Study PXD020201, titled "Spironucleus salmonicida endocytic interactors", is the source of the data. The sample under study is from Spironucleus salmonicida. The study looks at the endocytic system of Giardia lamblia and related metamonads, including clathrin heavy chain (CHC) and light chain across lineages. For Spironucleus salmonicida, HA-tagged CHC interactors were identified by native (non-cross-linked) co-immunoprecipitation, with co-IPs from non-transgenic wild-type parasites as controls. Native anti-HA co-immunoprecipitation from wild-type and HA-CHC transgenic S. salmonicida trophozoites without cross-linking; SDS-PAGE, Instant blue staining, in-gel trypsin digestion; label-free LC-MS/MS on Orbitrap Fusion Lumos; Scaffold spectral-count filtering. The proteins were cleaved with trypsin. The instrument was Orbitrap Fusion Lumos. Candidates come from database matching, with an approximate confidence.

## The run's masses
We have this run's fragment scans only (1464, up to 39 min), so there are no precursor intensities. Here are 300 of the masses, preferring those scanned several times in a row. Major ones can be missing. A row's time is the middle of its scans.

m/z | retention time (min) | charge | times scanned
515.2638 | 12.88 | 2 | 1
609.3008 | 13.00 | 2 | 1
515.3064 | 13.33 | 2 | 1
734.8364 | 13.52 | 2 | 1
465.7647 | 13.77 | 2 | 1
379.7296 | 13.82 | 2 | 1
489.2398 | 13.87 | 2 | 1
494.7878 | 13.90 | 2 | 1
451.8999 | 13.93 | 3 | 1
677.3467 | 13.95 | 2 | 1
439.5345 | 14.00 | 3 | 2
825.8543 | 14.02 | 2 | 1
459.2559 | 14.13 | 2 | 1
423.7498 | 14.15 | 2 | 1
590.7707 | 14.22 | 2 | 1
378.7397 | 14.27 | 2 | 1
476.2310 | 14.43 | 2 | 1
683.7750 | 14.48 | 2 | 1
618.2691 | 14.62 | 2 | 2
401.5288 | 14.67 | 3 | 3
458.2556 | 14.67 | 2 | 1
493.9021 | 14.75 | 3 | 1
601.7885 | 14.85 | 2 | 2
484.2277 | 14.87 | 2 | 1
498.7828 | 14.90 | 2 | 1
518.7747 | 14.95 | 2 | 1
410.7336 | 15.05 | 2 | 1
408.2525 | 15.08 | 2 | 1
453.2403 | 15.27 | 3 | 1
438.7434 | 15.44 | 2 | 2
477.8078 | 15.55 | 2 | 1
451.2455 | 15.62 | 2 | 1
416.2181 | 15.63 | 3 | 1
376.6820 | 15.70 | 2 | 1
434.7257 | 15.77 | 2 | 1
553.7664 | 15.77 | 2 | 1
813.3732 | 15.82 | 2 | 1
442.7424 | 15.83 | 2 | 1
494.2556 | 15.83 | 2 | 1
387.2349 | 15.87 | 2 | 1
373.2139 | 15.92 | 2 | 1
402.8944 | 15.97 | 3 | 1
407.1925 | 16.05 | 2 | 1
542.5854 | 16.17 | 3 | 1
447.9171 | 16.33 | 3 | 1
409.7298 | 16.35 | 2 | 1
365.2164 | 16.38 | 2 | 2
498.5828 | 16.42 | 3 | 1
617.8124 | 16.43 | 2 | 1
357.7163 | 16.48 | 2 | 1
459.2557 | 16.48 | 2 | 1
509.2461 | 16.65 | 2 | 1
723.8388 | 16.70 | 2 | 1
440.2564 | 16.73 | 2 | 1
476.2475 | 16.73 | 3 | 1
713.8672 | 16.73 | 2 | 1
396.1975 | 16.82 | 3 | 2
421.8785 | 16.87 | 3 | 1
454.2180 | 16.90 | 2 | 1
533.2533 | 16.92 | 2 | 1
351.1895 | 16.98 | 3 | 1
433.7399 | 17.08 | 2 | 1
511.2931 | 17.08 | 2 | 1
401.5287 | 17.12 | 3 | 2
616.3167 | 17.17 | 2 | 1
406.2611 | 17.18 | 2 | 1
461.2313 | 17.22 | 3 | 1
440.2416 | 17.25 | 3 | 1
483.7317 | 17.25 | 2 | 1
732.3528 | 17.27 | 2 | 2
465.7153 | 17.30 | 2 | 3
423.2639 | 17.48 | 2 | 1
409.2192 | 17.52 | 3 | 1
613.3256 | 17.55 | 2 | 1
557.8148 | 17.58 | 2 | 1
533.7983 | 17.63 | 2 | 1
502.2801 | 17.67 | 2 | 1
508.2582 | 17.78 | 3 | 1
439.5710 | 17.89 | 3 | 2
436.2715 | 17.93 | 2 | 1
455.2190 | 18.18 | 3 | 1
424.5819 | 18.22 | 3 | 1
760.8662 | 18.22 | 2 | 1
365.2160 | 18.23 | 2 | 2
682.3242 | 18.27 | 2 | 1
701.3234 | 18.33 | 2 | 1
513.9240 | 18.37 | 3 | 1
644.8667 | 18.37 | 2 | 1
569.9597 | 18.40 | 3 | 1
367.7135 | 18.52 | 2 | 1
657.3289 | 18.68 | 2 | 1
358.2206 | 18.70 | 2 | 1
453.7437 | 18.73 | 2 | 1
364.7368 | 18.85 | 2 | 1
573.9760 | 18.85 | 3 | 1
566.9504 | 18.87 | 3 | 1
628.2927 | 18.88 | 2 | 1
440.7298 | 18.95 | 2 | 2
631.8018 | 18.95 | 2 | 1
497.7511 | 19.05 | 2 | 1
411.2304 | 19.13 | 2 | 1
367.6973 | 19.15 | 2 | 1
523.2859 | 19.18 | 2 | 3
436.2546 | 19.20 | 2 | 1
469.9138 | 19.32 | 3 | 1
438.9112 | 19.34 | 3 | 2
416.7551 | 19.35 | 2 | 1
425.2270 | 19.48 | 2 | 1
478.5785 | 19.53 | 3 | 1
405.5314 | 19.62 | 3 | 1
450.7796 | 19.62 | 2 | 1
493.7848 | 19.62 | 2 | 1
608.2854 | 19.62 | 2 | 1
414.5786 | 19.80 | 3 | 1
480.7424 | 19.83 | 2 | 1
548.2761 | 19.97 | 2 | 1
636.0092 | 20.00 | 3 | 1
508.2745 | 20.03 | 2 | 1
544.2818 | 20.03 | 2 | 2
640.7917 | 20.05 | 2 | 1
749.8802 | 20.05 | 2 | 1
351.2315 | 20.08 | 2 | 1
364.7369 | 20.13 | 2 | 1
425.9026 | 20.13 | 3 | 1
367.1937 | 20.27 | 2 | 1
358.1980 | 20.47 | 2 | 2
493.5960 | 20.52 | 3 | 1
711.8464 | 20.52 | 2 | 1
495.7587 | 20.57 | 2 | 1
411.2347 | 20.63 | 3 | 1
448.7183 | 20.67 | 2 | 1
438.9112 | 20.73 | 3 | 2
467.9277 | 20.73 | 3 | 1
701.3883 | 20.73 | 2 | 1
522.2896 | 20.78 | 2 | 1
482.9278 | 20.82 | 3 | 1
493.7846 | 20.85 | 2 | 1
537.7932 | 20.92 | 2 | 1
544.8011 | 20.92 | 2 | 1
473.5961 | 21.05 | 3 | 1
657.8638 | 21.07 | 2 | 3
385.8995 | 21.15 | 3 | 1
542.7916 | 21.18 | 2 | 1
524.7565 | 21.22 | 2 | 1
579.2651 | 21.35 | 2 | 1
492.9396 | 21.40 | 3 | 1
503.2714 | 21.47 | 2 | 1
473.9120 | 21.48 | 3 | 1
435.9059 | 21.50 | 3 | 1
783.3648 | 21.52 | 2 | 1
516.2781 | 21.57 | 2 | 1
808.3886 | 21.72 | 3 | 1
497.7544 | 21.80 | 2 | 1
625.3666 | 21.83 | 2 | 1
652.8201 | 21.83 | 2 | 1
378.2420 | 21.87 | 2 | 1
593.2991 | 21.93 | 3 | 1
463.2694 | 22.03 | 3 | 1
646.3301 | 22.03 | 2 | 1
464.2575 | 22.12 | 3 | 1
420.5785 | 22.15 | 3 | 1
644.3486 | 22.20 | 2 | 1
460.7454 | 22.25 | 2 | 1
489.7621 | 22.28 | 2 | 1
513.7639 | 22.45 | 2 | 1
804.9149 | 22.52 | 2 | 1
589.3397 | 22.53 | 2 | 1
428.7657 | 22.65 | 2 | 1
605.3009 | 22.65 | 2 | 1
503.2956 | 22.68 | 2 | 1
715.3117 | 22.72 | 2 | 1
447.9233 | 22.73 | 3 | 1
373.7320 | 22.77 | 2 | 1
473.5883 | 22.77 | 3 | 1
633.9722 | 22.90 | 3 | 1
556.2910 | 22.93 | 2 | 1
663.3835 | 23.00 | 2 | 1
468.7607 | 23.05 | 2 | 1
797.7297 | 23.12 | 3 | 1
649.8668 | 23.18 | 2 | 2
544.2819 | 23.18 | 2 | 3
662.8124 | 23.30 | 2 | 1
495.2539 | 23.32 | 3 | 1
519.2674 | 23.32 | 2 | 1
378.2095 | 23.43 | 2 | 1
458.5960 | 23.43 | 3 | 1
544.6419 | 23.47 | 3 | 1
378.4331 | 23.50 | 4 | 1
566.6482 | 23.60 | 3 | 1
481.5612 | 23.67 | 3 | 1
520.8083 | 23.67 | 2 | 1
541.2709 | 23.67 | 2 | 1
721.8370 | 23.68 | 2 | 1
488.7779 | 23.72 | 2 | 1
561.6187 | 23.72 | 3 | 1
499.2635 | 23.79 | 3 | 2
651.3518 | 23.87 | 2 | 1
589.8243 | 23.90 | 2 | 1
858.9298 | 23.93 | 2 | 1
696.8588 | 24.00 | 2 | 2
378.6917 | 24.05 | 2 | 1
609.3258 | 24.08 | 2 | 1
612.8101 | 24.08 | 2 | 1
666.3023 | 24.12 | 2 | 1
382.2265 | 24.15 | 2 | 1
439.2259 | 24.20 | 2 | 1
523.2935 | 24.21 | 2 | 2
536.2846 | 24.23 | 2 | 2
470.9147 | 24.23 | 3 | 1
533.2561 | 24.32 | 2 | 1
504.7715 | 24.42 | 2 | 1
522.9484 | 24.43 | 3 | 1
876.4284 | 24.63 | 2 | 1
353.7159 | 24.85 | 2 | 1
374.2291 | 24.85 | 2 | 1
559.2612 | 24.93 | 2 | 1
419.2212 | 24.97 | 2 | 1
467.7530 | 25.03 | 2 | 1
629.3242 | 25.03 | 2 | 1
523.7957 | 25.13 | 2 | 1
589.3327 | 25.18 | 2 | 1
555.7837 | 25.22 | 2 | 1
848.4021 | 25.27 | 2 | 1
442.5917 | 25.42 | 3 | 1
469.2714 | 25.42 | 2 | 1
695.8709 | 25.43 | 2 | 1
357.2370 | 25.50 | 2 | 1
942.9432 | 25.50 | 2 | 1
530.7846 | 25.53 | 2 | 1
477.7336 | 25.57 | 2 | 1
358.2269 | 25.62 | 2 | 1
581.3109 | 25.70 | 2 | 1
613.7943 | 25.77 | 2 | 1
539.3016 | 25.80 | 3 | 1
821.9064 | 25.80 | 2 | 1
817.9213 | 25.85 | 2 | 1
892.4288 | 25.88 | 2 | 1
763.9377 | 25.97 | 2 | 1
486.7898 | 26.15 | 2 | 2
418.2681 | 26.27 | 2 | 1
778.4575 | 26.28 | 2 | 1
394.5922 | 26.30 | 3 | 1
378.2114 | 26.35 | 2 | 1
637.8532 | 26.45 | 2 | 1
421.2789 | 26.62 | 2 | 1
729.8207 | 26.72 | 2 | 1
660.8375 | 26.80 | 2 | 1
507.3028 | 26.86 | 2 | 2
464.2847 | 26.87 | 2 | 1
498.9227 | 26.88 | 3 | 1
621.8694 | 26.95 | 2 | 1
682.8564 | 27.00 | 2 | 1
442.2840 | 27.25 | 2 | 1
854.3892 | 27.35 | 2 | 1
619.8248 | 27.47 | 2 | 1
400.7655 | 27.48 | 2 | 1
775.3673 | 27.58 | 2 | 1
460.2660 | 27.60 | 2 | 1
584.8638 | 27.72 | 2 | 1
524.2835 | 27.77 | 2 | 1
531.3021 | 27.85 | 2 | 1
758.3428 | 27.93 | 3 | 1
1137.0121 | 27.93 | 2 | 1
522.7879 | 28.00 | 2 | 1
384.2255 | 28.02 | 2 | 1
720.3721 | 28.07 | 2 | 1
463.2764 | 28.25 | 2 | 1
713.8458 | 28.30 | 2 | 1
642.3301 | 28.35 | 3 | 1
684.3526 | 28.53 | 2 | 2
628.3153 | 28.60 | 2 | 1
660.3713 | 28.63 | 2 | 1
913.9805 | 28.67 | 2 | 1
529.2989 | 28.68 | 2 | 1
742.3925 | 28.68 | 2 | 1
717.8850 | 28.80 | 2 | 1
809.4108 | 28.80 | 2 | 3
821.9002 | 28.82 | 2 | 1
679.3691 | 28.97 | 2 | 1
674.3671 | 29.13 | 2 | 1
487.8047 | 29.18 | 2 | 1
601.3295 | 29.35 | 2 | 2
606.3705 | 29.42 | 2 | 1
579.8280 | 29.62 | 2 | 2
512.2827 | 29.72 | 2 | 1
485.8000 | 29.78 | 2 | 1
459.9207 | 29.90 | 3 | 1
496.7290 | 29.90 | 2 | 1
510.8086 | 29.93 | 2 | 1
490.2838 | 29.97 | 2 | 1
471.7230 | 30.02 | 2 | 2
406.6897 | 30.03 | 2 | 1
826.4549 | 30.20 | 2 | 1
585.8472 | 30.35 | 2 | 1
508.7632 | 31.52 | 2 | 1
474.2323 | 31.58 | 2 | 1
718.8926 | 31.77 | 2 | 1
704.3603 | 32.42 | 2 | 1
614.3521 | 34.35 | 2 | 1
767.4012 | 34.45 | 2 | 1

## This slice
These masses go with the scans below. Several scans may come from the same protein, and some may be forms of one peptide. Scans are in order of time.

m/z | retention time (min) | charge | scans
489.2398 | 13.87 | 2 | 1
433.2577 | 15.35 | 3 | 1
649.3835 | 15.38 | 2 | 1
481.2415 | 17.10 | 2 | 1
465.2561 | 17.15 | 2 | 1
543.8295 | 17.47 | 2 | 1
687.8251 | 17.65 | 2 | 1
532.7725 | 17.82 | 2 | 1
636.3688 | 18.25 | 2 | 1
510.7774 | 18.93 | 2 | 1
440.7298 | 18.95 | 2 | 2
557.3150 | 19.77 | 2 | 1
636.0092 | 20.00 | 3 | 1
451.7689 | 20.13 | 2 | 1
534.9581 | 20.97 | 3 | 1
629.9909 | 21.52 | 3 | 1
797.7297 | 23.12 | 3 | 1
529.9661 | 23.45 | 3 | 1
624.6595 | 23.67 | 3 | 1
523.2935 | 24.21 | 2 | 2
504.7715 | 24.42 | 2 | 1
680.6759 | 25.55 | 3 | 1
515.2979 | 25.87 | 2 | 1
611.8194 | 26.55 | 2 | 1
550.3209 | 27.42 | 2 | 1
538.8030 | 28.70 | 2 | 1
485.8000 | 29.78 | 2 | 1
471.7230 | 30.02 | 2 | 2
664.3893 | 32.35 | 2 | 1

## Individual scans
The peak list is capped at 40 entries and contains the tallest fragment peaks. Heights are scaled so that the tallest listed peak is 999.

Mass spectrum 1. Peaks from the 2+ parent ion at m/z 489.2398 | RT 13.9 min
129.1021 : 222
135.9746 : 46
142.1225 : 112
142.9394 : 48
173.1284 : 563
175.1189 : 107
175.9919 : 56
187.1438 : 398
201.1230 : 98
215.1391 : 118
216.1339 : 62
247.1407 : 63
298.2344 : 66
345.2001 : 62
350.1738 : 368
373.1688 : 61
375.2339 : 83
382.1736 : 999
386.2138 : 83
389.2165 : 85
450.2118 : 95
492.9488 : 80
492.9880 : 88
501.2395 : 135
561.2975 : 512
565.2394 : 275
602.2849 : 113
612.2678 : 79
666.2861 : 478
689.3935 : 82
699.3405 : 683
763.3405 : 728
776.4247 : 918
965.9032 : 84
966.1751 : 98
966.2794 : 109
Suggested sequence: ITPTDM[Oxidation]QR (99%)
From: Nucleolar GTPase (SS50377_11016, V6M5Z4)
What each peak is: y1 at 175.12 | a2 at 187.14 | b2 at 215.14 | y6-CH4SO^2+ at 350.17 | y6-H2O^2+ at 373.17 | y6^2+ at 382.17 | y3-CH4SO at 386.21 | y3 at 450.21 | y4-CH4SO at 501.24 | y4 at 565.24 | y5-CH4SO at 602.28 | y5 at 666.29 | y6-CH4SO at 699.34 | y6 at 763.34

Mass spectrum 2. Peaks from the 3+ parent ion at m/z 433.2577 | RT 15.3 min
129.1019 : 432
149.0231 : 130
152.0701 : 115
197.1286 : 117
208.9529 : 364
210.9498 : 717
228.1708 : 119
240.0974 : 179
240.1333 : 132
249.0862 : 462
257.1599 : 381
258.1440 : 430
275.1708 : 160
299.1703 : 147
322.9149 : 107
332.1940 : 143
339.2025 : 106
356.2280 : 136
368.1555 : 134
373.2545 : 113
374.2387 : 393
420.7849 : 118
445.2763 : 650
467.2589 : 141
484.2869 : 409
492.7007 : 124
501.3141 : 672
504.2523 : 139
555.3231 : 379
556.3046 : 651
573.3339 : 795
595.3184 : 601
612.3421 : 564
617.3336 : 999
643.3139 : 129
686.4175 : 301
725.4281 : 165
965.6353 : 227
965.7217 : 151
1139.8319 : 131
Suggested sequence: KVQQQIQAVQK (99%)
From: Zinc finger domain-containing protein (SS50377_10947, V6M643)
What each peak is: y1-H2O at 129.10 | b2 at 228.17 | y2-H2O at 257.16 | y2-NH3 at 258.14 | y2 at 275.17 | QAV internal at 299.17 | b3-NH3 at 339.20 | b3 at 356.23 | y3 at 374.24 | y4 at 445.28 | b4-NH3 at 467.26 | b4 at 484.29 | y5-NH3 at 556.30 | y5 at 573.33 | b5-NH3 at 595.32 | b5 at 612.34 | y6 at 686.42 | b6 at 725.43

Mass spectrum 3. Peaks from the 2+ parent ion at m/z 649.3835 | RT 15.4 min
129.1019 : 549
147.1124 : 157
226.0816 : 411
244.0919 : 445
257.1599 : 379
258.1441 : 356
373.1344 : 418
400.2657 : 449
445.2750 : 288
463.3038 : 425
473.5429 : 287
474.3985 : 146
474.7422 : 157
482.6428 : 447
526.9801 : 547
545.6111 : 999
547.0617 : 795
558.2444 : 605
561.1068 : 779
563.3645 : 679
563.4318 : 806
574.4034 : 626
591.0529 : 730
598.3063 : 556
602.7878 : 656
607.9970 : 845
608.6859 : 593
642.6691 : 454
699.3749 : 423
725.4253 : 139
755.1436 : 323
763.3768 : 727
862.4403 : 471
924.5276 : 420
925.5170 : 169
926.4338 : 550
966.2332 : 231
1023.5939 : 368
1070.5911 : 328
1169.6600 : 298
Suggested sequence: KVQQQIQAVQK (90%)
From: Zinc finger domain-containing protein (SS50377_10947, V6M643)
What each peak is: y1-H2O at 129.10 | y1 at 147.11 | y2-H2O at 257.16 | y2-NH3 at 258.14 | y4 at 445.28 | b6 at 725.43 | b8 at 924.53 | b9 at 1023.59 | y9 at 1070.59 | y10 at 1169.66

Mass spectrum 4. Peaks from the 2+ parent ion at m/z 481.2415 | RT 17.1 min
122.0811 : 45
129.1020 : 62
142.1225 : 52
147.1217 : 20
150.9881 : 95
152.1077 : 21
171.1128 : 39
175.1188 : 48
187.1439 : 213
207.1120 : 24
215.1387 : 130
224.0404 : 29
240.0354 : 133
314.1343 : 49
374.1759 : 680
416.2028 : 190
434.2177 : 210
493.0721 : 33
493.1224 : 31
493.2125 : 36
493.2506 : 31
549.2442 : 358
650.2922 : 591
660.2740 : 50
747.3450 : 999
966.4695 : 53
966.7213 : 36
Compared with scan 1, the neutral mass is about 16.00 Da lighter. Recurring here: scan 1's b2 and y1. Moved by the same mass, divided by the ion's charge: scan 1's y3 to 434.22, y4 to 549.24, y5 to 650.29, y6 to 747.35, y6^2+ to 374.18.
Suggested sequence: ITPTDMQR (99%)
From: Nucleolar GTPase (SS50377_11016, V6M5Z4)
What each peak is: y1 at 175.12 | a2 at 187.14 | b2 at 215.14 | PTD internal at 314.13 | y6^2+ at 374.18 | y3 at 434.22 | y4 at 549.24 | y5 at 650.29 | y6 at 747.35

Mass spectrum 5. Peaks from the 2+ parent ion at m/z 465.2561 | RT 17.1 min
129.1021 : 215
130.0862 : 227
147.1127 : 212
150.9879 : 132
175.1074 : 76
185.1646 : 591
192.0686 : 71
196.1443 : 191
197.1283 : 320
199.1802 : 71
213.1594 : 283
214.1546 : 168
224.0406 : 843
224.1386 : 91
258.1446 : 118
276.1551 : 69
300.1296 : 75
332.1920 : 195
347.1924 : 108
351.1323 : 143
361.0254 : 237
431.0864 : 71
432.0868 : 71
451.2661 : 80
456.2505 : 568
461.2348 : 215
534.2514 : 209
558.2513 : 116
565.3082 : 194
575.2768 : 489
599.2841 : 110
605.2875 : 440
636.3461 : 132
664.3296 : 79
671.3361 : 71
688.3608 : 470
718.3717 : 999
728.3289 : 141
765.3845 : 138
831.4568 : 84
Suggested sequence: QLLNNAEK (99%)
From: Nucleolar GTPase (SS50377_11016, V6M5Z4)
What each peak is: y1-H2O at 129.10 | y1-NH3 at 130.09 | y1 at 147.11 | a2 at 214.15 | b2-H2O at 224.14 | y2-H2O at 258.14 | y2 at 276.16 | NNA internal at 300.13 | y3 at 347.19 | b4-H2O at 451.27 | parent-H2O^2+ at 456.25 | y4 at 461.23 | y5-NH3 at 558.25 | b5-H2O at 565.31 | y5 at 575.28 | b6-H2O at 636.35 | y6-NH3 at 671.34 | y6 at 688.36 | b7-H2O at 765.38

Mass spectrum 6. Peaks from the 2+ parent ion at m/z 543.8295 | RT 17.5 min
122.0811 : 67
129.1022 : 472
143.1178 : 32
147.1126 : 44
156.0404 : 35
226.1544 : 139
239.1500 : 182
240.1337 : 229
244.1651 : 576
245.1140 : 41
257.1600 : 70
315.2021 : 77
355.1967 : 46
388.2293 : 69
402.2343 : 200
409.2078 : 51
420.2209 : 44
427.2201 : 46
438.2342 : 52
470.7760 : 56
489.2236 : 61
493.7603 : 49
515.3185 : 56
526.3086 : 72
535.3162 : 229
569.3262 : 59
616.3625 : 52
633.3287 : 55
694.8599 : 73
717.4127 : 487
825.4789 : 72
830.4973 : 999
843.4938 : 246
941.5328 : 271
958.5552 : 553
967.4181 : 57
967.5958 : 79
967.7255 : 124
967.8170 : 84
Suggested sequence: KQITTISAPK (99%)
From: Nuclear pore protein (SS50377_16624, V6LGZ7)
What each peak is: y1-H2O at 129.10 | y1 at 147.11 | y2-H2O at 226.15 | b2-H2O at 239.15 | b2-NH3 at 240.13 | y2 at 244.17 | b2 at 257.16 | y3 at 315.20 | y4 at 402.23 | b9^2+ at 470.78 | y5 at 515.32 | parent-NH3^2+ at 535.32 | y6 at 616.36 | y7 at 717.41 | b8-H2O at 825.48 | y8 at 830.50 | b8 at 843.49 | y9-NH3 at 941.53 | y9 at 958.56

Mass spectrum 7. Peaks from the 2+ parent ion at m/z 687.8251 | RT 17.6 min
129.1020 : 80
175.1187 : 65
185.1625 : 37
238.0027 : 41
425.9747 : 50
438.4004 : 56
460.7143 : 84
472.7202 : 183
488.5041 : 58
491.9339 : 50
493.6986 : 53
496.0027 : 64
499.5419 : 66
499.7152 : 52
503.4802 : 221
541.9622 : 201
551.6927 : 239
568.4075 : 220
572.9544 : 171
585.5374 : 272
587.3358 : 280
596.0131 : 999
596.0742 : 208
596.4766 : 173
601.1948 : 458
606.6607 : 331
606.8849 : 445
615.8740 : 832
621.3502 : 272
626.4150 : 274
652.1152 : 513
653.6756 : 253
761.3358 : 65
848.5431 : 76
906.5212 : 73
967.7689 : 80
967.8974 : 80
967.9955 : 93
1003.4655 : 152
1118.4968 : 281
Suggested sequence: KQDLELDDNER (90%)
From: Pescadillo cell cycle regulator (SS50377_15199, V6LJX1)
What each peak is: y1 at 175.12 | y6 at 761.34 | y8 at 1003.47 | y9 at 1118.50

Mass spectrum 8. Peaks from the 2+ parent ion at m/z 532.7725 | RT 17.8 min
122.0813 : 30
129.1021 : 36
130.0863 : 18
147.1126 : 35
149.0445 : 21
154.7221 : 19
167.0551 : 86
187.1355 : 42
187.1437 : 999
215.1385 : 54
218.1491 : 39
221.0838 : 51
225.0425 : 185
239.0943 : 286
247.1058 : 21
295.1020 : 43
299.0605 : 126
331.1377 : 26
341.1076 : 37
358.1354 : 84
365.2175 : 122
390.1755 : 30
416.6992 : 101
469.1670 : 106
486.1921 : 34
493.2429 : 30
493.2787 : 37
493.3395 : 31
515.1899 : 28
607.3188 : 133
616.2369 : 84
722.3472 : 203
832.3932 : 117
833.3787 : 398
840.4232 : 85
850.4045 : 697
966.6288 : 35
Suggested sequence: TIQDNQFAK (99%)
From: Uncharacterized protein (SS50377_13597, V6LZS6)
What each peak is: y1-H2O at 129.10 | y1-NH3 at 130.09 | y1 at 147.11 | a2 at 187.14 | b2 at 215.14 | y2 at 218.15 | QDN internal at 358.14 | y3 at 365.22 | NQF internal at 390.18 | y7-H2O^2+ at 416.70 | QDNQ internal at 486.19 | y4 at 493.28 | y5 at 607.32 | y6 at 722.35 | y7-H2O at 832.39 | y7-NH3 at 833.38 | y7 at 850.40

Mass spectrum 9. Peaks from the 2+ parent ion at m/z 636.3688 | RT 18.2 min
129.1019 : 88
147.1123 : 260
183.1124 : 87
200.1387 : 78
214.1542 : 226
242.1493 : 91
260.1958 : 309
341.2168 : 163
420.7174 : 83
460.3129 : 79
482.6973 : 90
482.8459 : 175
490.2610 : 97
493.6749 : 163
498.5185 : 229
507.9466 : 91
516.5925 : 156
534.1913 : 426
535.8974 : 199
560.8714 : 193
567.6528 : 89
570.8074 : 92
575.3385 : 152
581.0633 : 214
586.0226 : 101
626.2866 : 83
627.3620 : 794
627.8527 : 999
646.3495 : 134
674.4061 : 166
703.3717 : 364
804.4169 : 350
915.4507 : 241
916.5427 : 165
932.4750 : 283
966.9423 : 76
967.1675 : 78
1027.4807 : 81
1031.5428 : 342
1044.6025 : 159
Suggested sequence: QVQNKVDTVIK (95%)
From: Zinc finger domain-containing protein (SS50377_10947, V6M643)
What each peak is: y1-H2O at 129.10 | y1 at 147.11 | a2 at 200.14 | y2 at 260.20 | y4 at 460.31 | y5 at 575.34 | parent-H2O^2+ at 627.36 | parent-NH3^2+ at 627.85 | y6 at 674.41 | y8 at 916.54 | y9 at 1044.60

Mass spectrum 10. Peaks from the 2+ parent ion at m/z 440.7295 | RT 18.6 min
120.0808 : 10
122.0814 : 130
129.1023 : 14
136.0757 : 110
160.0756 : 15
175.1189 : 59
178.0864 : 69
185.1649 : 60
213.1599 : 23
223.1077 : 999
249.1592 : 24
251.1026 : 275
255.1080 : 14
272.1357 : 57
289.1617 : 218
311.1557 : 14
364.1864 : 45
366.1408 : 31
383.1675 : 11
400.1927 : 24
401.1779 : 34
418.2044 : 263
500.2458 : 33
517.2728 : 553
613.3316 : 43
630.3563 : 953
Suggested sequence: SYLVENR (90%)
From: AMP-dependent synthetase/ligase domain-containing protein (SS50377_15589, V6LIZ6)
What each peak is: Imm-Y at 136.08 | y1 at 175.12 | LV-CO internal at 185.16 | LV internal at 213.16 | a2 at 223.11 | b2 at 251.10 | y2-NH3 at 272.14 | y2 at 289.16 | b3 at 364.19 | y3-H2O at 400.19 | y3-NH3 at 401.18 | y3 at 418.20 | y4-NH3 at 500.25 | y4 at 517.27 | y5-NH3 at 613.33 | y5 at 630.36

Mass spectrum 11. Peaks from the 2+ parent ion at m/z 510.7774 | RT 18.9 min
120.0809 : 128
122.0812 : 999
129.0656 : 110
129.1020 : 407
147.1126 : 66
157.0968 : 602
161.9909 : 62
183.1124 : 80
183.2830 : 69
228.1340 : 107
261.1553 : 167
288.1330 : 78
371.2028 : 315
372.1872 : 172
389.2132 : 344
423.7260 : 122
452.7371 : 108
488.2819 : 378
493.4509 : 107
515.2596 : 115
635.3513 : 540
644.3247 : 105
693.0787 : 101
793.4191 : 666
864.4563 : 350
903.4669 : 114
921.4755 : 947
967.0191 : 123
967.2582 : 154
Suggested sequence: VGAGTFVQNK (99%)
From: Uncharacterized protein (SS50377_22190, A0A9P8LYI7)
What each peak is: Imm-F at 120.08 | GA internal at 129.07 | a2 at 129.10 | y1 at 147.11 | b2 at 157.10 | b3 at 228.13 | y2 at 261.16 | y3-H2O at 371.20 | y3-NH3 at 372.19 | y3 at 389.21 | y8-H2O^2+ at 423.73 | y4 at 488.28 | b6-H2O at 515.26 | y5 at 635.35 | y7 at 793.42 | y8 at 864.46 | y9-H2O at 903.47 | y9 at 921.48

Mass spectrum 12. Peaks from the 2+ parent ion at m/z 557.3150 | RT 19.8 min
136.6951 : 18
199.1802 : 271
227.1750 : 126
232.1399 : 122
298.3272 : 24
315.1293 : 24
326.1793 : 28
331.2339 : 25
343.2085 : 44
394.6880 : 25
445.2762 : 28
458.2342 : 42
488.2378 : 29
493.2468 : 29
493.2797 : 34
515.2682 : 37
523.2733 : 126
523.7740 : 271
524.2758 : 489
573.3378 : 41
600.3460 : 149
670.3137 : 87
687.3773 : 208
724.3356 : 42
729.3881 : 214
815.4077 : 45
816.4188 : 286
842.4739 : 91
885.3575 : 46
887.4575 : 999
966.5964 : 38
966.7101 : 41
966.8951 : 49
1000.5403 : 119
Suggested sequence: LLAENQNLAK (99%)
From: Uncharacterized protein (SS50377_11814, V6LUX1)
What each peak is: a2 at 199.18 | b2 at 227.18 | AEN internal at 315.13 | y3 at 331.23 | y4 at 445.28 | b5-NH3 at 524.28 | y5 at 573.34 | y6 at 687.38 | y7 at 816.42 | y8 at 887.46 | y9 at 1000.54

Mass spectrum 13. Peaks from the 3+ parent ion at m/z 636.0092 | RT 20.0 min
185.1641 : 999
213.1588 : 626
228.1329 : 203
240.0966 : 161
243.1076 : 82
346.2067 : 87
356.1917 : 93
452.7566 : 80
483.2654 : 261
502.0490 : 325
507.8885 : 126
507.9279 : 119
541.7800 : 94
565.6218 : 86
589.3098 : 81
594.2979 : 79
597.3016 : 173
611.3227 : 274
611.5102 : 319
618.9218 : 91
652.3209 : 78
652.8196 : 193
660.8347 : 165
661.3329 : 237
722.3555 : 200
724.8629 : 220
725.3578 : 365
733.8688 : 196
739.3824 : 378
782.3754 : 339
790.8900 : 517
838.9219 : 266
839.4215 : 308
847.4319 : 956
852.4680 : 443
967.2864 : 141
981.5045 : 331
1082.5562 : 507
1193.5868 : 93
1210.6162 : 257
Suggested sequence: LVLNQQQTELQQHQAK (99%)
From: MYND finger domain-containing protein (SS50377_14384, V6LMF2)
What each peak is: a2 at 185.16 | b2 at 213.16 | LN internal at 228.13 | NQ internal at 243.11 | y3 at 346.21 | LNQ internal at 356.19 | y4 at 483.27 | y9^2+ at 541.78 | y5-NH3 at 594.30 | y10-NH3^2+ at 597.30 | y5 at 611.32 | y11-H2O^2+ at 660.83 | y11-NH3^2+ at 661.33 | y6-NH3 at 722.36 | y12-H2O^2+ at 724.86 | y12-NH3^2+ at 725.36 | y12^2+ at 733.87 | y6 at 739.38 | y13-NH3^2+ at 782.38 | y13^2+ at 790.89 | y14-NH3^2+ at 838.92 | y14-NH3^2+ isotope at 839.42 | y14^2+ at 847.43 | y7 at 852.47 | y8 at 981.50 | y9 at 1082.56 | y10-NH3 at 1193.59 | y10 at 1210.62

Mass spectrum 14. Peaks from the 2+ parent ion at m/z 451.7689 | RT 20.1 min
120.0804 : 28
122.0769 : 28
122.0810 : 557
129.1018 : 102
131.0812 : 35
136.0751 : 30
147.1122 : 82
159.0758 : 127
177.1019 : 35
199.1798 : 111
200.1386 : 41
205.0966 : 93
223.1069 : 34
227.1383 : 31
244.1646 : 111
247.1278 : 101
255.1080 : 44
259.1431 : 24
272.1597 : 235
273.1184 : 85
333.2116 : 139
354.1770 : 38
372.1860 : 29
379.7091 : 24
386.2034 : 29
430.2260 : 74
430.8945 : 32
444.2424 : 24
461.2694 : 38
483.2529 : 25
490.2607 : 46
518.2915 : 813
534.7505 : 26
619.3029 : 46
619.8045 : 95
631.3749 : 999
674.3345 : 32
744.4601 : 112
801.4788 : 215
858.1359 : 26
Suggested sequence: TGIIGQSVK (99%)
From: Pescadillo cell cycle regulator (SS50377_15199, V6LJX1)
What each peak is: y1-H2O at 129.10 | a2 at 131.08 | y1 at 147.11 | b2 at 159.08 | a3 at 244.16 | GQS-H2O internal at 255.11 | b3 at 272.16 | GQS internal at 273.12 | y3 at 333.21 | GQSV internal at 372.19 | IGQS internal at 386.20 | y4-NH3 at 444.24 | y4 at 461.27 | y5 at 518.29 | y6 at 631.37 | y7 at 744.46 | y8 at 801.48

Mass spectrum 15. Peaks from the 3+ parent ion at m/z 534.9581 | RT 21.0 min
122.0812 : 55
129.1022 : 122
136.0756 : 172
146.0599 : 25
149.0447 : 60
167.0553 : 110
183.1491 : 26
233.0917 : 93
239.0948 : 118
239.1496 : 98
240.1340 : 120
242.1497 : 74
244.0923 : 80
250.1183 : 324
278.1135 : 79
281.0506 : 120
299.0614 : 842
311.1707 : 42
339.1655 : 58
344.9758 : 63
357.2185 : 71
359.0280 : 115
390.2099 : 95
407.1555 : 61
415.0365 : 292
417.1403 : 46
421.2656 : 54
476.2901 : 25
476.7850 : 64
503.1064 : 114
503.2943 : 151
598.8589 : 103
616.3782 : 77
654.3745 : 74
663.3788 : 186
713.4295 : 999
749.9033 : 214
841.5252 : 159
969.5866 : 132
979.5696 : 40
Suggested sequence: NYENIQKPIIQSR (99%)
From: Uncharacterized protein (SS50377_13597, V6LZS6)
What each peak is: Imm-Y at 136.08 | IQ internal at 242.15 | EN internal at 244.09 | a2 at 250.12 | b2 at 278.11 | y6^2+ at 357.22 | y3 at 390.21 | b3 at 407.16 | y7^2+ at 421.27 | y8-H2O^2+ at 476.29 | y8-NH3^2+ at 476.79 | y4 at 503.29 | y10^2+ at 598.86 | y5 at 616.38 | y11-H2O^2+ at 654.37 | y11^2+ at 663.38 | y6 at 713.43 | y7 at 841.53 | y8 at 969.59

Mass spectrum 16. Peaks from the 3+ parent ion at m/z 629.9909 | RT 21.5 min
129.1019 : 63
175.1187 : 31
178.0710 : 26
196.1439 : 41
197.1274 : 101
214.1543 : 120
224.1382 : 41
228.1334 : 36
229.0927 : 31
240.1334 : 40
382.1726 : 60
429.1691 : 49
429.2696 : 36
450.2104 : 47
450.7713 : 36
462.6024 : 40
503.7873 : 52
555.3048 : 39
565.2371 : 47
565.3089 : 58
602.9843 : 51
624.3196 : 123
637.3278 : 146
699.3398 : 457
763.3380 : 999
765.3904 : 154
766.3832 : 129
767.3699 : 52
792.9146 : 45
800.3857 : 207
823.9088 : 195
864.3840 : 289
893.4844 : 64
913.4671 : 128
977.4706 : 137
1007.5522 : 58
Relative to scan 1, the neutral mass is about 910.49 Da heavier. The peaks in common include that scan's y1, y3, y4, y6 and y6^2+.
Suggested sequence: QLLNNAEKITPTDM[Oxidation]QR (99%)
From: Nucleolar GTPase (SS50377_11016, V6M5Z4)
What each peak is: y1 at 175.12 | a2 at 214.15 | b2-H2O at 224.14 | LN internal at 228.13 | NN internal at 229.09 | y6^2+ at 382.17 | NNAE internal at 429.17 | y3 at 450.21 | b9-H2O^2+ at 503.79 | y4 at 565.24 | b5-H2O at 565.31 | parent-NH3^3+ at 624.32 | b6-NH3 at 637.33 | y6-CH4SO at 699.34 | y6 at 763.34 | b7-H2O at 765.39 | y13^2+ at 767.37 | y7-CH4SO at 800.39 | y14^2+ at 823.91 | y7 at 864.38 | b8-H2O at 893.48 | y8-CH4SO at 913.47 | y8 at 977.47 | b9-NH3 at 1007.55

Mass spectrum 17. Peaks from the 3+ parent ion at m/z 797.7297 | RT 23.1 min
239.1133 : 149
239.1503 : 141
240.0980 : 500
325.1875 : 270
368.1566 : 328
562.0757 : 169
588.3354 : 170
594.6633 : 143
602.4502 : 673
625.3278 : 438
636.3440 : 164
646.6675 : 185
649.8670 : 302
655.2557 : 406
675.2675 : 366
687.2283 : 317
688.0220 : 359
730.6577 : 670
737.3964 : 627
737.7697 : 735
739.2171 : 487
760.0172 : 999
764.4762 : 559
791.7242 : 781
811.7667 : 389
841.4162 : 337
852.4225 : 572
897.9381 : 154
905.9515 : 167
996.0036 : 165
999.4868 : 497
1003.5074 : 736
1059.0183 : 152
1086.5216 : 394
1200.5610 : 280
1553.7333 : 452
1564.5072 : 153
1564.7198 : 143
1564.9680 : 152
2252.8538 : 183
Suggested sequence: QQEPVQKPQQNSFDTSFVQR (90%)
From: Nuclear pore protein (SS50377_16624, V6LGZ7)
What each peak is: b2-H2O at 239.11 | b2-NH3 at 240.10 | PVQ internal at 325.19 | b3-H2O at 368.16 | y5 at 636.34 | y6 at 737.40 | parent-H2O^3+ at 791.72 | y14^2+ at 841.42 | y7 at 852.42 | y8 at 999.49 | y17^2+ at 1003.51 | y18-H2O^2+ at 1059.02 | y9 at 1086.52 | y10 at 1200.56 | y13 at 1553.73

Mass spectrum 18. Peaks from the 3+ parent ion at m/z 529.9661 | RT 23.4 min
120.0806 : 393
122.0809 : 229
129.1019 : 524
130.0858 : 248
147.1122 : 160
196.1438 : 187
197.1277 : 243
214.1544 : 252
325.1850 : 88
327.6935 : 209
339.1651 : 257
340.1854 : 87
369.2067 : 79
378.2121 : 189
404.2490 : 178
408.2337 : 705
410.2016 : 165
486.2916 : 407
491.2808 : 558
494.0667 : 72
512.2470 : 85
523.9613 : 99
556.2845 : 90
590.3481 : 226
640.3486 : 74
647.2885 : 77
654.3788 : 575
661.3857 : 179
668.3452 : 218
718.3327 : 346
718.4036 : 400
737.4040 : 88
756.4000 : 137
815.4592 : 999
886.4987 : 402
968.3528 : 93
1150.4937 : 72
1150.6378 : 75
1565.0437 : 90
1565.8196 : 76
Suggested sequence: QLNAFKAPGAVSTGVK (99%)
From: Uncharacterized protein (SS50377_22190, A0A9P8LYI7)
What each peak is: Imm-F at 120.08 | y1-H2O at 129.10 | y1-NH3 at 130.09 | y1 at 147.11 | a2 at 214.15 | PGAV internal at 325.19 | b3-NH3 at 339.17 | b7-H2O^2+ at 378.21 | y4 at 404.25 | y9^2+ at 408.23 | b4-NH3 at 410.20 | y5 at 491.28 | parent-H2O^3+ at 523.96 | b5-H2O at 556.28 | y6 at 590.35 | y7 at 661.39 | y8 at 718.40 | b7-NH3 at 756.40 | y9 at 815.46 | y10 at 886.50

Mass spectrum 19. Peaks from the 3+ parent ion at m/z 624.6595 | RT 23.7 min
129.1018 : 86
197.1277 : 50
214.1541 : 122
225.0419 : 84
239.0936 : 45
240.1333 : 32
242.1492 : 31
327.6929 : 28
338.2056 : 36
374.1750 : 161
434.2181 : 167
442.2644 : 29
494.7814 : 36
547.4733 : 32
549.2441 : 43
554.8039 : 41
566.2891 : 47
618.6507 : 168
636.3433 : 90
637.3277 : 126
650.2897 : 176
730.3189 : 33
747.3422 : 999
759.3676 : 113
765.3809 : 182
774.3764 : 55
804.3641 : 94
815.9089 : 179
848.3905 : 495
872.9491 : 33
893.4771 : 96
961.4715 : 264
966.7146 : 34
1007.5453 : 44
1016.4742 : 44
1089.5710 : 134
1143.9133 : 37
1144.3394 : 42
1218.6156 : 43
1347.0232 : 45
Against scan 16, the neutral mass is about 15.99 Da lighter. Moved by the same mass, divided by the ion's charge: that scan's y3 to 434.22, y4 to 549.24, y6 to 747.34, y6^2+ to 374.18, y7 to 848.39.
Suggested sequence: QLLNNAEKITPTDMQR (99%)
From: Nucleolar GTPase (SS50377_11016, V6M5Z4)
What each peak is: a2 at 214.15 | b2 at 242.15 | b3-NH3 at 338.21 | y6^2+ at 374.18 | y3 at 434.22 | AEKI internal at 442.26 | y4 at 549.24 | b10-NH3^2+ at 554.80 | b5-NH3 at 566.29 | parent-H2O^3+ at 618.65 | b6-H2O at 636.34 | b6-NH3 at 637.33 | y5 at 650.29 | y6-NH3 at 730.32 | y6 at 747.34 | y13^2+ at 759.37 | b7-H2O at 765.38 | y14^2+ at 815.91 | y7 at 848.39 | b8-H2O at 893.48 | y8 at 961.47 | b9-NH3 at 1007.55 | y9 at 1089.57 | y10 at 1218.62

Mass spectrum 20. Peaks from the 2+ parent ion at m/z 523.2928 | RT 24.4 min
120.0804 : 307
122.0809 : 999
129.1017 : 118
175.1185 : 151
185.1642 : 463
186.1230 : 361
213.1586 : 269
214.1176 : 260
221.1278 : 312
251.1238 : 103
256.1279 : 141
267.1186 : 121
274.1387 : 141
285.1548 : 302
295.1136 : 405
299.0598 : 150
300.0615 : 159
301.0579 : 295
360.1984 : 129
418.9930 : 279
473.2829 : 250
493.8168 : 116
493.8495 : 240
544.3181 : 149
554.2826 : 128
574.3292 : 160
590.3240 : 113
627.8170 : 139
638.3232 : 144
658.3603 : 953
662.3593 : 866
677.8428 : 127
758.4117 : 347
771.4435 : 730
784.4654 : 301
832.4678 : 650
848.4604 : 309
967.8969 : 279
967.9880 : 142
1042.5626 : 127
Suggested sequence: SSVINALANR selected as M+1 (99%)
From: Nucleolar GTPase (SS50377_11016, V6M5Z4)
What each peak is: y1 at 175.12 | b3-H2O at 256.13 | b3 at 274.14 | y3 at 360.20 | y4 at 473.28 | y5 at 544.32 | y6 at 658.36 | y7 at 771.44

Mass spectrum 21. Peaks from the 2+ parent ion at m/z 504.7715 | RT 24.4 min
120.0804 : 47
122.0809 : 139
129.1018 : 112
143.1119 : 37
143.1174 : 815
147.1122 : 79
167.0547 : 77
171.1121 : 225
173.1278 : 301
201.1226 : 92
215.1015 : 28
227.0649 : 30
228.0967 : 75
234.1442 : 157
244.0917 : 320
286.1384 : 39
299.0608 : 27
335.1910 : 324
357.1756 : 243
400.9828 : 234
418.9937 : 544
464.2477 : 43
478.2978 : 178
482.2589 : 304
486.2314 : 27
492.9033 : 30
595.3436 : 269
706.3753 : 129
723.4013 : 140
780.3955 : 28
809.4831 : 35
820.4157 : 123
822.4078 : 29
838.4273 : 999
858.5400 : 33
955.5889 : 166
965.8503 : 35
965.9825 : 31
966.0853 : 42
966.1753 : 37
Suggested sequence: AVDQLFTSK (99%)
From: MYND finger domain-containing protein (SS50377_14384, V6LMF2)
What each peak is: Imm-F at 120.08 | y1-H2O at 129.10 | a2 at 143.12 | y1 at 147.11 | b2 at 171.11 | VD internal at 215.10 | y2 at 234.14 | DQ internal at 244.09 | b3 at 286.14 | y3 at 335.19 | DQL internal at 357.18 | y4-H2O at 464.25 | y4 at 482.26 | y5 at 595.34 | y6-NH3 at 706.38 | y6 at 723.40 | y7-H2O at 820.42 | y7 at 838.43

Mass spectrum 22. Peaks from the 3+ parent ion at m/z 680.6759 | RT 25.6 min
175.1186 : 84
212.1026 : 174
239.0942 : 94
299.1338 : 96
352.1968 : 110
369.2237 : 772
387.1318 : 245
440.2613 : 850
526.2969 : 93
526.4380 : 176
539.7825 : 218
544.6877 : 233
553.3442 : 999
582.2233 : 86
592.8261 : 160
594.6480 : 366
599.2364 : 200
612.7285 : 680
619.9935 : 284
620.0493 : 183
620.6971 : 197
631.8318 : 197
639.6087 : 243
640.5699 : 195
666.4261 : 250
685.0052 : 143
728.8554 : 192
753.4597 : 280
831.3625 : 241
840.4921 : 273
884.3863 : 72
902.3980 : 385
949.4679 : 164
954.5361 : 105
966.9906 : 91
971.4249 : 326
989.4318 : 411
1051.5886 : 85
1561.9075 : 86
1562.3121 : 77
Suggested sequence: VDSSHSFAASPNSSLLAPPR (99%)
From: Uncharacterized protein (SS50377_14237, V6LLZ6)
What each peak is: y1 at 175.12 | PN internal at 212.10 | SPN internal at 299.13 | y3-NH3 at 352.20 | y3 at 369.22 | y4 at 440.26 | y10^2+ at 526.30 | y5 at 553.34 | y6 at 666.43 | y7 at 753.46 | b8 at 831.36 | y8 at 840.49 | b9-H2O at 884.39 | b9 at 902.40 | y9 at 954.54 | b10-H2O at 971.42 | b10 at 989.43 | y10 at 1051.59

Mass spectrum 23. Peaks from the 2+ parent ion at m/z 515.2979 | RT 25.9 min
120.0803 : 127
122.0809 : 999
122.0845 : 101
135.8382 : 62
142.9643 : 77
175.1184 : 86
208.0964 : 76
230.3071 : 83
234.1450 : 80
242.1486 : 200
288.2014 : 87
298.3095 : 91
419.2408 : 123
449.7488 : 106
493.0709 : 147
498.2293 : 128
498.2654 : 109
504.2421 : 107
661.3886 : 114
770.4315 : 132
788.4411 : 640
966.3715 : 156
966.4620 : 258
Suggested sequence: LQQLQMLR (85%); anything else (15%)
From: Zinc finger domain-containing protein (SS50377_10947, V6M643)
What each peak is: y1 at 175.12 | b2 at 242.15 | y2 at 288.20 | y3 at 419.24 | QQLQ internal at 498.27 | y6 at 788.44

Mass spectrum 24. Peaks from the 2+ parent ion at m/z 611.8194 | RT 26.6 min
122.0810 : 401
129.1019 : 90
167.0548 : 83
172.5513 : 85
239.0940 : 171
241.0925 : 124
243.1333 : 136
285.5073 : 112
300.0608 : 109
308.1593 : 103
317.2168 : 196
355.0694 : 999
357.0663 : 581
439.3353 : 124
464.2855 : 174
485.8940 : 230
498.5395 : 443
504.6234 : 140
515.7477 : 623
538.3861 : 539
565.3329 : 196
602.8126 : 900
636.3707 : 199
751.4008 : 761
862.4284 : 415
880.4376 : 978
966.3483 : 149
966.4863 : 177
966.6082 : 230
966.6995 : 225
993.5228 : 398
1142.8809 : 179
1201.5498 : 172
Suggested sequence: QTIEDATFGLK (99%)
From: Zinc finger domain-containing protein (SS50377_10947, V6M643)
What each peak is: y1-H2O at 129.10 | IE internal at 243.13 | y3 at 317.22 | y4 at 464.29 | y5 at 565.33 | parent-H2O^2+ at 602.81 | y6 at 636.37 | y7 at 751.40 | y8-H2O at 862.43 | y8 at 880.44 | y9 at 993.52

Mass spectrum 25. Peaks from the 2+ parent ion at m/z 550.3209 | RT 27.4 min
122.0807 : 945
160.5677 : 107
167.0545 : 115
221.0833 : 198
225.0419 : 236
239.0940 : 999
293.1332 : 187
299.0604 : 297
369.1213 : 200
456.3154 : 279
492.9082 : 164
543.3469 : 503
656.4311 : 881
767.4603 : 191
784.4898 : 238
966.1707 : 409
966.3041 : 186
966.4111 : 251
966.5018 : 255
Suggested sequence: SDLQLSPVLK (90%)
From: Mlh1-like protein (SS50377_11156, V6LVC2)
What each peak is: y4 at 456.32 | y5 at 543.35 | y6 at 656.43 | y7-NH3 at 767.46 | y7 at 784.49

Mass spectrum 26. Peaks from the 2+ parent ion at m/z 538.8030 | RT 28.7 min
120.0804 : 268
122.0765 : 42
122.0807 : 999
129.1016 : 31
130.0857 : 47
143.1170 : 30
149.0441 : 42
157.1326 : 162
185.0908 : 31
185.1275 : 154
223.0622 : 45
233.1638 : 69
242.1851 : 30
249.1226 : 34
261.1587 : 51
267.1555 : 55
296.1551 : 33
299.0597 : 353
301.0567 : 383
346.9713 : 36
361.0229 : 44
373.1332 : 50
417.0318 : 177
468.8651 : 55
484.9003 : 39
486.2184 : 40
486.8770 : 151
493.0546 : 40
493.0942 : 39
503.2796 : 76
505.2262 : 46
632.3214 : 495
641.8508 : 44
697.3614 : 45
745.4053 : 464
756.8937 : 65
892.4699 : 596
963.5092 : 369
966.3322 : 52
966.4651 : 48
Suggested sequence: IAFLEDQIK (99%)
From: Uncharacterized protein (SS50377_22190, A0A9P8LYI7)
What each peak is: Imm-F at 120.08 | y1-H2O at 129.10 | y1-NH3 at 130.09 | a2 at 157.13 | b2 at 185.13 | FL-CO internal at 233.16 | y2-H2O at 242.19 | FL internal at 261.16 | EDQ internal at 373.13 | LEDQ internal at 486.22 | y4 at 503.28 | FLED internal at 505.23 | y5 at 632.32 | y6 at 745.41 | y7 at 892.47 | y8 at 963.51

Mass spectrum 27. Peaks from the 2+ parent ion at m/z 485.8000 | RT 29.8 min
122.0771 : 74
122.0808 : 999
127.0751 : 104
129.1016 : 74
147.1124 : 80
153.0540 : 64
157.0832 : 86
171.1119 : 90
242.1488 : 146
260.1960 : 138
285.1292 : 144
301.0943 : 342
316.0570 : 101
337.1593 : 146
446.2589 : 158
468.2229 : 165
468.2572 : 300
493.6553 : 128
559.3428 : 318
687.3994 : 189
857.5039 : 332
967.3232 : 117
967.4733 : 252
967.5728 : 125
Suggested sequence: LGIQLADLK (99%)
From: Uncharacterized protein (SS50377_13562, V6LPE5)
What each peak is: y1-H2O at 129.10 | y1 at 147.11 | b2 at 171.11 | y2 at 260.20 | y4 at 446.26 | y5 at 559.34 | y6 at 687.40 | y8 at 857.50

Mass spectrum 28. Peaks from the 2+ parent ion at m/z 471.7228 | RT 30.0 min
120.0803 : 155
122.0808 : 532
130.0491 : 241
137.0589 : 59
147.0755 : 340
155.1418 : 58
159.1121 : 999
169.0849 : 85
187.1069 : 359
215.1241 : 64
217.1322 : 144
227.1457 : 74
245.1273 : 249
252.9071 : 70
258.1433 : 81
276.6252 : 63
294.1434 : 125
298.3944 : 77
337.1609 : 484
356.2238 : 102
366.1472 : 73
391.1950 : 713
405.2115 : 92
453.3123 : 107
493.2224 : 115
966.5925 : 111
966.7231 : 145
Suggested sequence: SVAFM[Oxidation]PFQ (95%)
From: Uncharacterized protein (SS50377_22190, A0A9P8LYI7)
What each peak is: Imm-F at 120.08 | y1-NH3 at 130.05 | y1 at 147.08 | a2 at 159.11 | b2 at 187.11 | PF-CO internal at 217.13 | PF internal at 245.13 | b3 at 258.14 | y2 at 294.14 | AFM[Oxidation] internal at 366.15 | y3 at 391.20 | b4 at 405.21

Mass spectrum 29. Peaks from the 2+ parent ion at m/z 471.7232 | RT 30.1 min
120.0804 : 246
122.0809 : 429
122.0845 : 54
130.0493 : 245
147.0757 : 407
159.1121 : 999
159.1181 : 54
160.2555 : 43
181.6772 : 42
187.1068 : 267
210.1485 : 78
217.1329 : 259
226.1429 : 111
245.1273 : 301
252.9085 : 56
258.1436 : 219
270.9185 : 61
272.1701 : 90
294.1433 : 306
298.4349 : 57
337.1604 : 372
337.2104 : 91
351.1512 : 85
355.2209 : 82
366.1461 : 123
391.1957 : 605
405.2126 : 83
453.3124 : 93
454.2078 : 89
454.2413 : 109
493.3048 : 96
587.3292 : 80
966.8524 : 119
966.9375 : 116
The same precursor as scan 28 and at about the same time. Recurring here: that scan's b2, b3, b4, y1, y2 and y3.
Suggested sequence: SVAFM[Oxidation]PFQ (95%)
From: Uncharacterized protein (SS50377_22190, A0A9P8LYI7)
What each peak is: Imm-F at 120.08 | y1-NH3 at 130.05 | y1 at 147.08 | a2 at 159.11 | b2 at 187.11 | PF-CO internal at 217.13 | PF internal at 245.13 | b3 at 258.14 | y2 at 294.14 | AFM[Oxidation] internal at 366.15 | y3 at 391.20 | b4 at 405.21

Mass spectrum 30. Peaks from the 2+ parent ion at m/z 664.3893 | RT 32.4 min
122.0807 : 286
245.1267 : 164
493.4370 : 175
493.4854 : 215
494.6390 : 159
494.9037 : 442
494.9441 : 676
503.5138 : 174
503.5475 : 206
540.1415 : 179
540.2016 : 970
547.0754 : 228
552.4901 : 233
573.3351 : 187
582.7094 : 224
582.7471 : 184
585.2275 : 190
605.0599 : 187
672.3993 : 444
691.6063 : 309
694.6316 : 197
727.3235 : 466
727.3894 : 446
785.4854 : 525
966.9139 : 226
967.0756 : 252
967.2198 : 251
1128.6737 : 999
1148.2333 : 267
Suggested sequence: AQPFVIVLSPTR (90%)
From: RNA helicase (SS50377_11122, V6LXS0)
What each peak is: y5 at 573.34 | y6 at 672.40 | y7 at 785.49 | y10 at 1128.67

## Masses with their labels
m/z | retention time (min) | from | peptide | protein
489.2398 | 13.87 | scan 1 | ITPTDM[Oxidation]QR | Nucleolar GTPase (V6M5Z4)
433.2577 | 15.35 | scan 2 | KVQQQIQAVQK | Zinc finger domain-containing protein (V6M643)
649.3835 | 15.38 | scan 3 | KVQQQIQAVQK | Zinc finger domain-containing protein (V6M643)
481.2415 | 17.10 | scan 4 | ITPTDMQR | Nucleolar GTPase (V6M5Z4)
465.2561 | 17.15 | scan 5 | QLLNNAEK | Nucleolar GTPase (V6M5Z4)
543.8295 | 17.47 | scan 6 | KQITTISAPK | Nuclear pore protein (V6LGZ7)
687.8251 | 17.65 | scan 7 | KQDLELDDNER | Pescadillo cell cycle regulator (V6LJX1)
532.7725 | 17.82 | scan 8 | TIQDNQFAK | Uncharacterized protein (V6LZS6)
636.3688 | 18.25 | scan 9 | QVQNKVDTVIK | Zinc finger domain-containing protein (V6M643)
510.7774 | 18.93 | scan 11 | VGAGTFVQNK | Uncharacterized protein (A0A9P8LYI7)
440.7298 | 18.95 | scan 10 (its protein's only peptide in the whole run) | SYLVENR | AMP-dependent synthetase/ligase domain-containing protein (V6LIZ6) (rests on one peptide)
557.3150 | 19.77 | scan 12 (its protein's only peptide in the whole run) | LLAENQNLAK | Uncharacterized protein (V6LUX1) (rests on one peptide)
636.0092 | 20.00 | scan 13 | LVLNQQQTELQQHQAK | MYND finger domain-containing protein (V6LMF2)
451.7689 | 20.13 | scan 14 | TGIIGQSVK | Pescadillo cell cycle regulator (V6LJX1)
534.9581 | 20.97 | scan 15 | NYENIQKPIIQSR | Uncharacterized protein (V6LZS6)
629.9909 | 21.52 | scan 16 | QLLNNAEKITPTDM[Oxidation]QR | Nucleolar GTPase (V6M5Z4)
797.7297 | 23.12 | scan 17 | QQEPVQKPQQNSFDTSFVQR | Nuclear pore protein (V6LGZ7)
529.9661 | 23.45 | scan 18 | QLNAFKAPGAVSTGVK | Uncharacterized protein (A0A9P8LYI7)
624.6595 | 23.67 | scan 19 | QLLNNAEKITPTDMQR | Nucleolar GTPase (V6M5Z4)
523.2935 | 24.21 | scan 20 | SSVINALANR selected as M+1 | Nucleolar GTPase (V6M5Z4)
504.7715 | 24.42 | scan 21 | AVDQLFTSK | MYND finger domain-containing protein (V6LMF2)
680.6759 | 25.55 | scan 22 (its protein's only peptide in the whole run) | VDSSHSFAASPNSSLLAPPR | Uncharacterized protein (V6LLZ6) (rests on one peptide)
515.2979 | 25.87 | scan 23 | LQQLQMLR | Zinc finger domain-containing protein (V6M643)
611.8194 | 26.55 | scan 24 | QTIEDATFGLK | Zinc finger domain-containing protein (V6M643)
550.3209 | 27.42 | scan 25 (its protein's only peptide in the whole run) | SDLQLSPVLK | Mlh1-like protein (V6LVC2) (rests on one peptide)
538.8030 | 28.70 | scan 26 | IAFLEDQIK | Uncharacterized protein (A0A9P8LYI7)
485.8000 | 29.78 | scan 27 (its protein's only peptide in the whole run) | LGIQLADLK | Uncharacterized protein (V6LPE5) (rests on one peptide)
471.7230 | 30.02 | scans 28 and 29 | SVAFM[Oxidation]PFQ | Uncharacterized protein (A0A9P8LYI7)
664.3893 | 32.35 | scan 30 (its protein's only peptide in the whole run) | AQPFVIVLSPTR | RNA helicase (V6LXS0) (rests on one peptide)

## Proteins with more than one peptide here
- Scans 1, 4, 5, 16, 19 and 20: 4 peptides of Nucleolar GTPase (SS50377_11016, V6M5Z4). These scans cover residues 64-79 and 253-262 of its 433 residues.
- Scans 2, 3, 9, 23 and 24: 4 peptides of Zinc finger domain-containing protein (SS50377_10947, V6M643). These scans cover residues 20-30, 37-58 and 83-90 of its 376 residues.
- Scans 6 and 17: 2 peptides of Nuclear pore protein (SS50377_16624, V6LGZ7). These scans cover residues 37-56 and 140-149 of its 400 residues.
- Scans 7 and 14: 2 peptides of Pescadillo cell cycle regulator (SS50377_15199, V6LJX1). These scans cover residues 422-430 and 457-467 of its 514 residues.
- Scans 8 and 15: 2 peptides of Uncharacterized protein (SS50377_13597, V6LZS6). These scans cover residues 249-257 and 288-300 of its 540 residues.
- Scans 11, 18, 26, 28 and 29: 4 peptides of Uncharacterized protein (SS50377_22190, A0A9P8LYI7). These scans cover residues 199-207, 486-511 and 531-538 of its 538 residues.
- Scans 13 and 21: 2 peptides of MYND finger domain-containing protein (SS50377_14384, V6LMF2). These scans cover residues 124-132 and 316-331 of its 491 residues.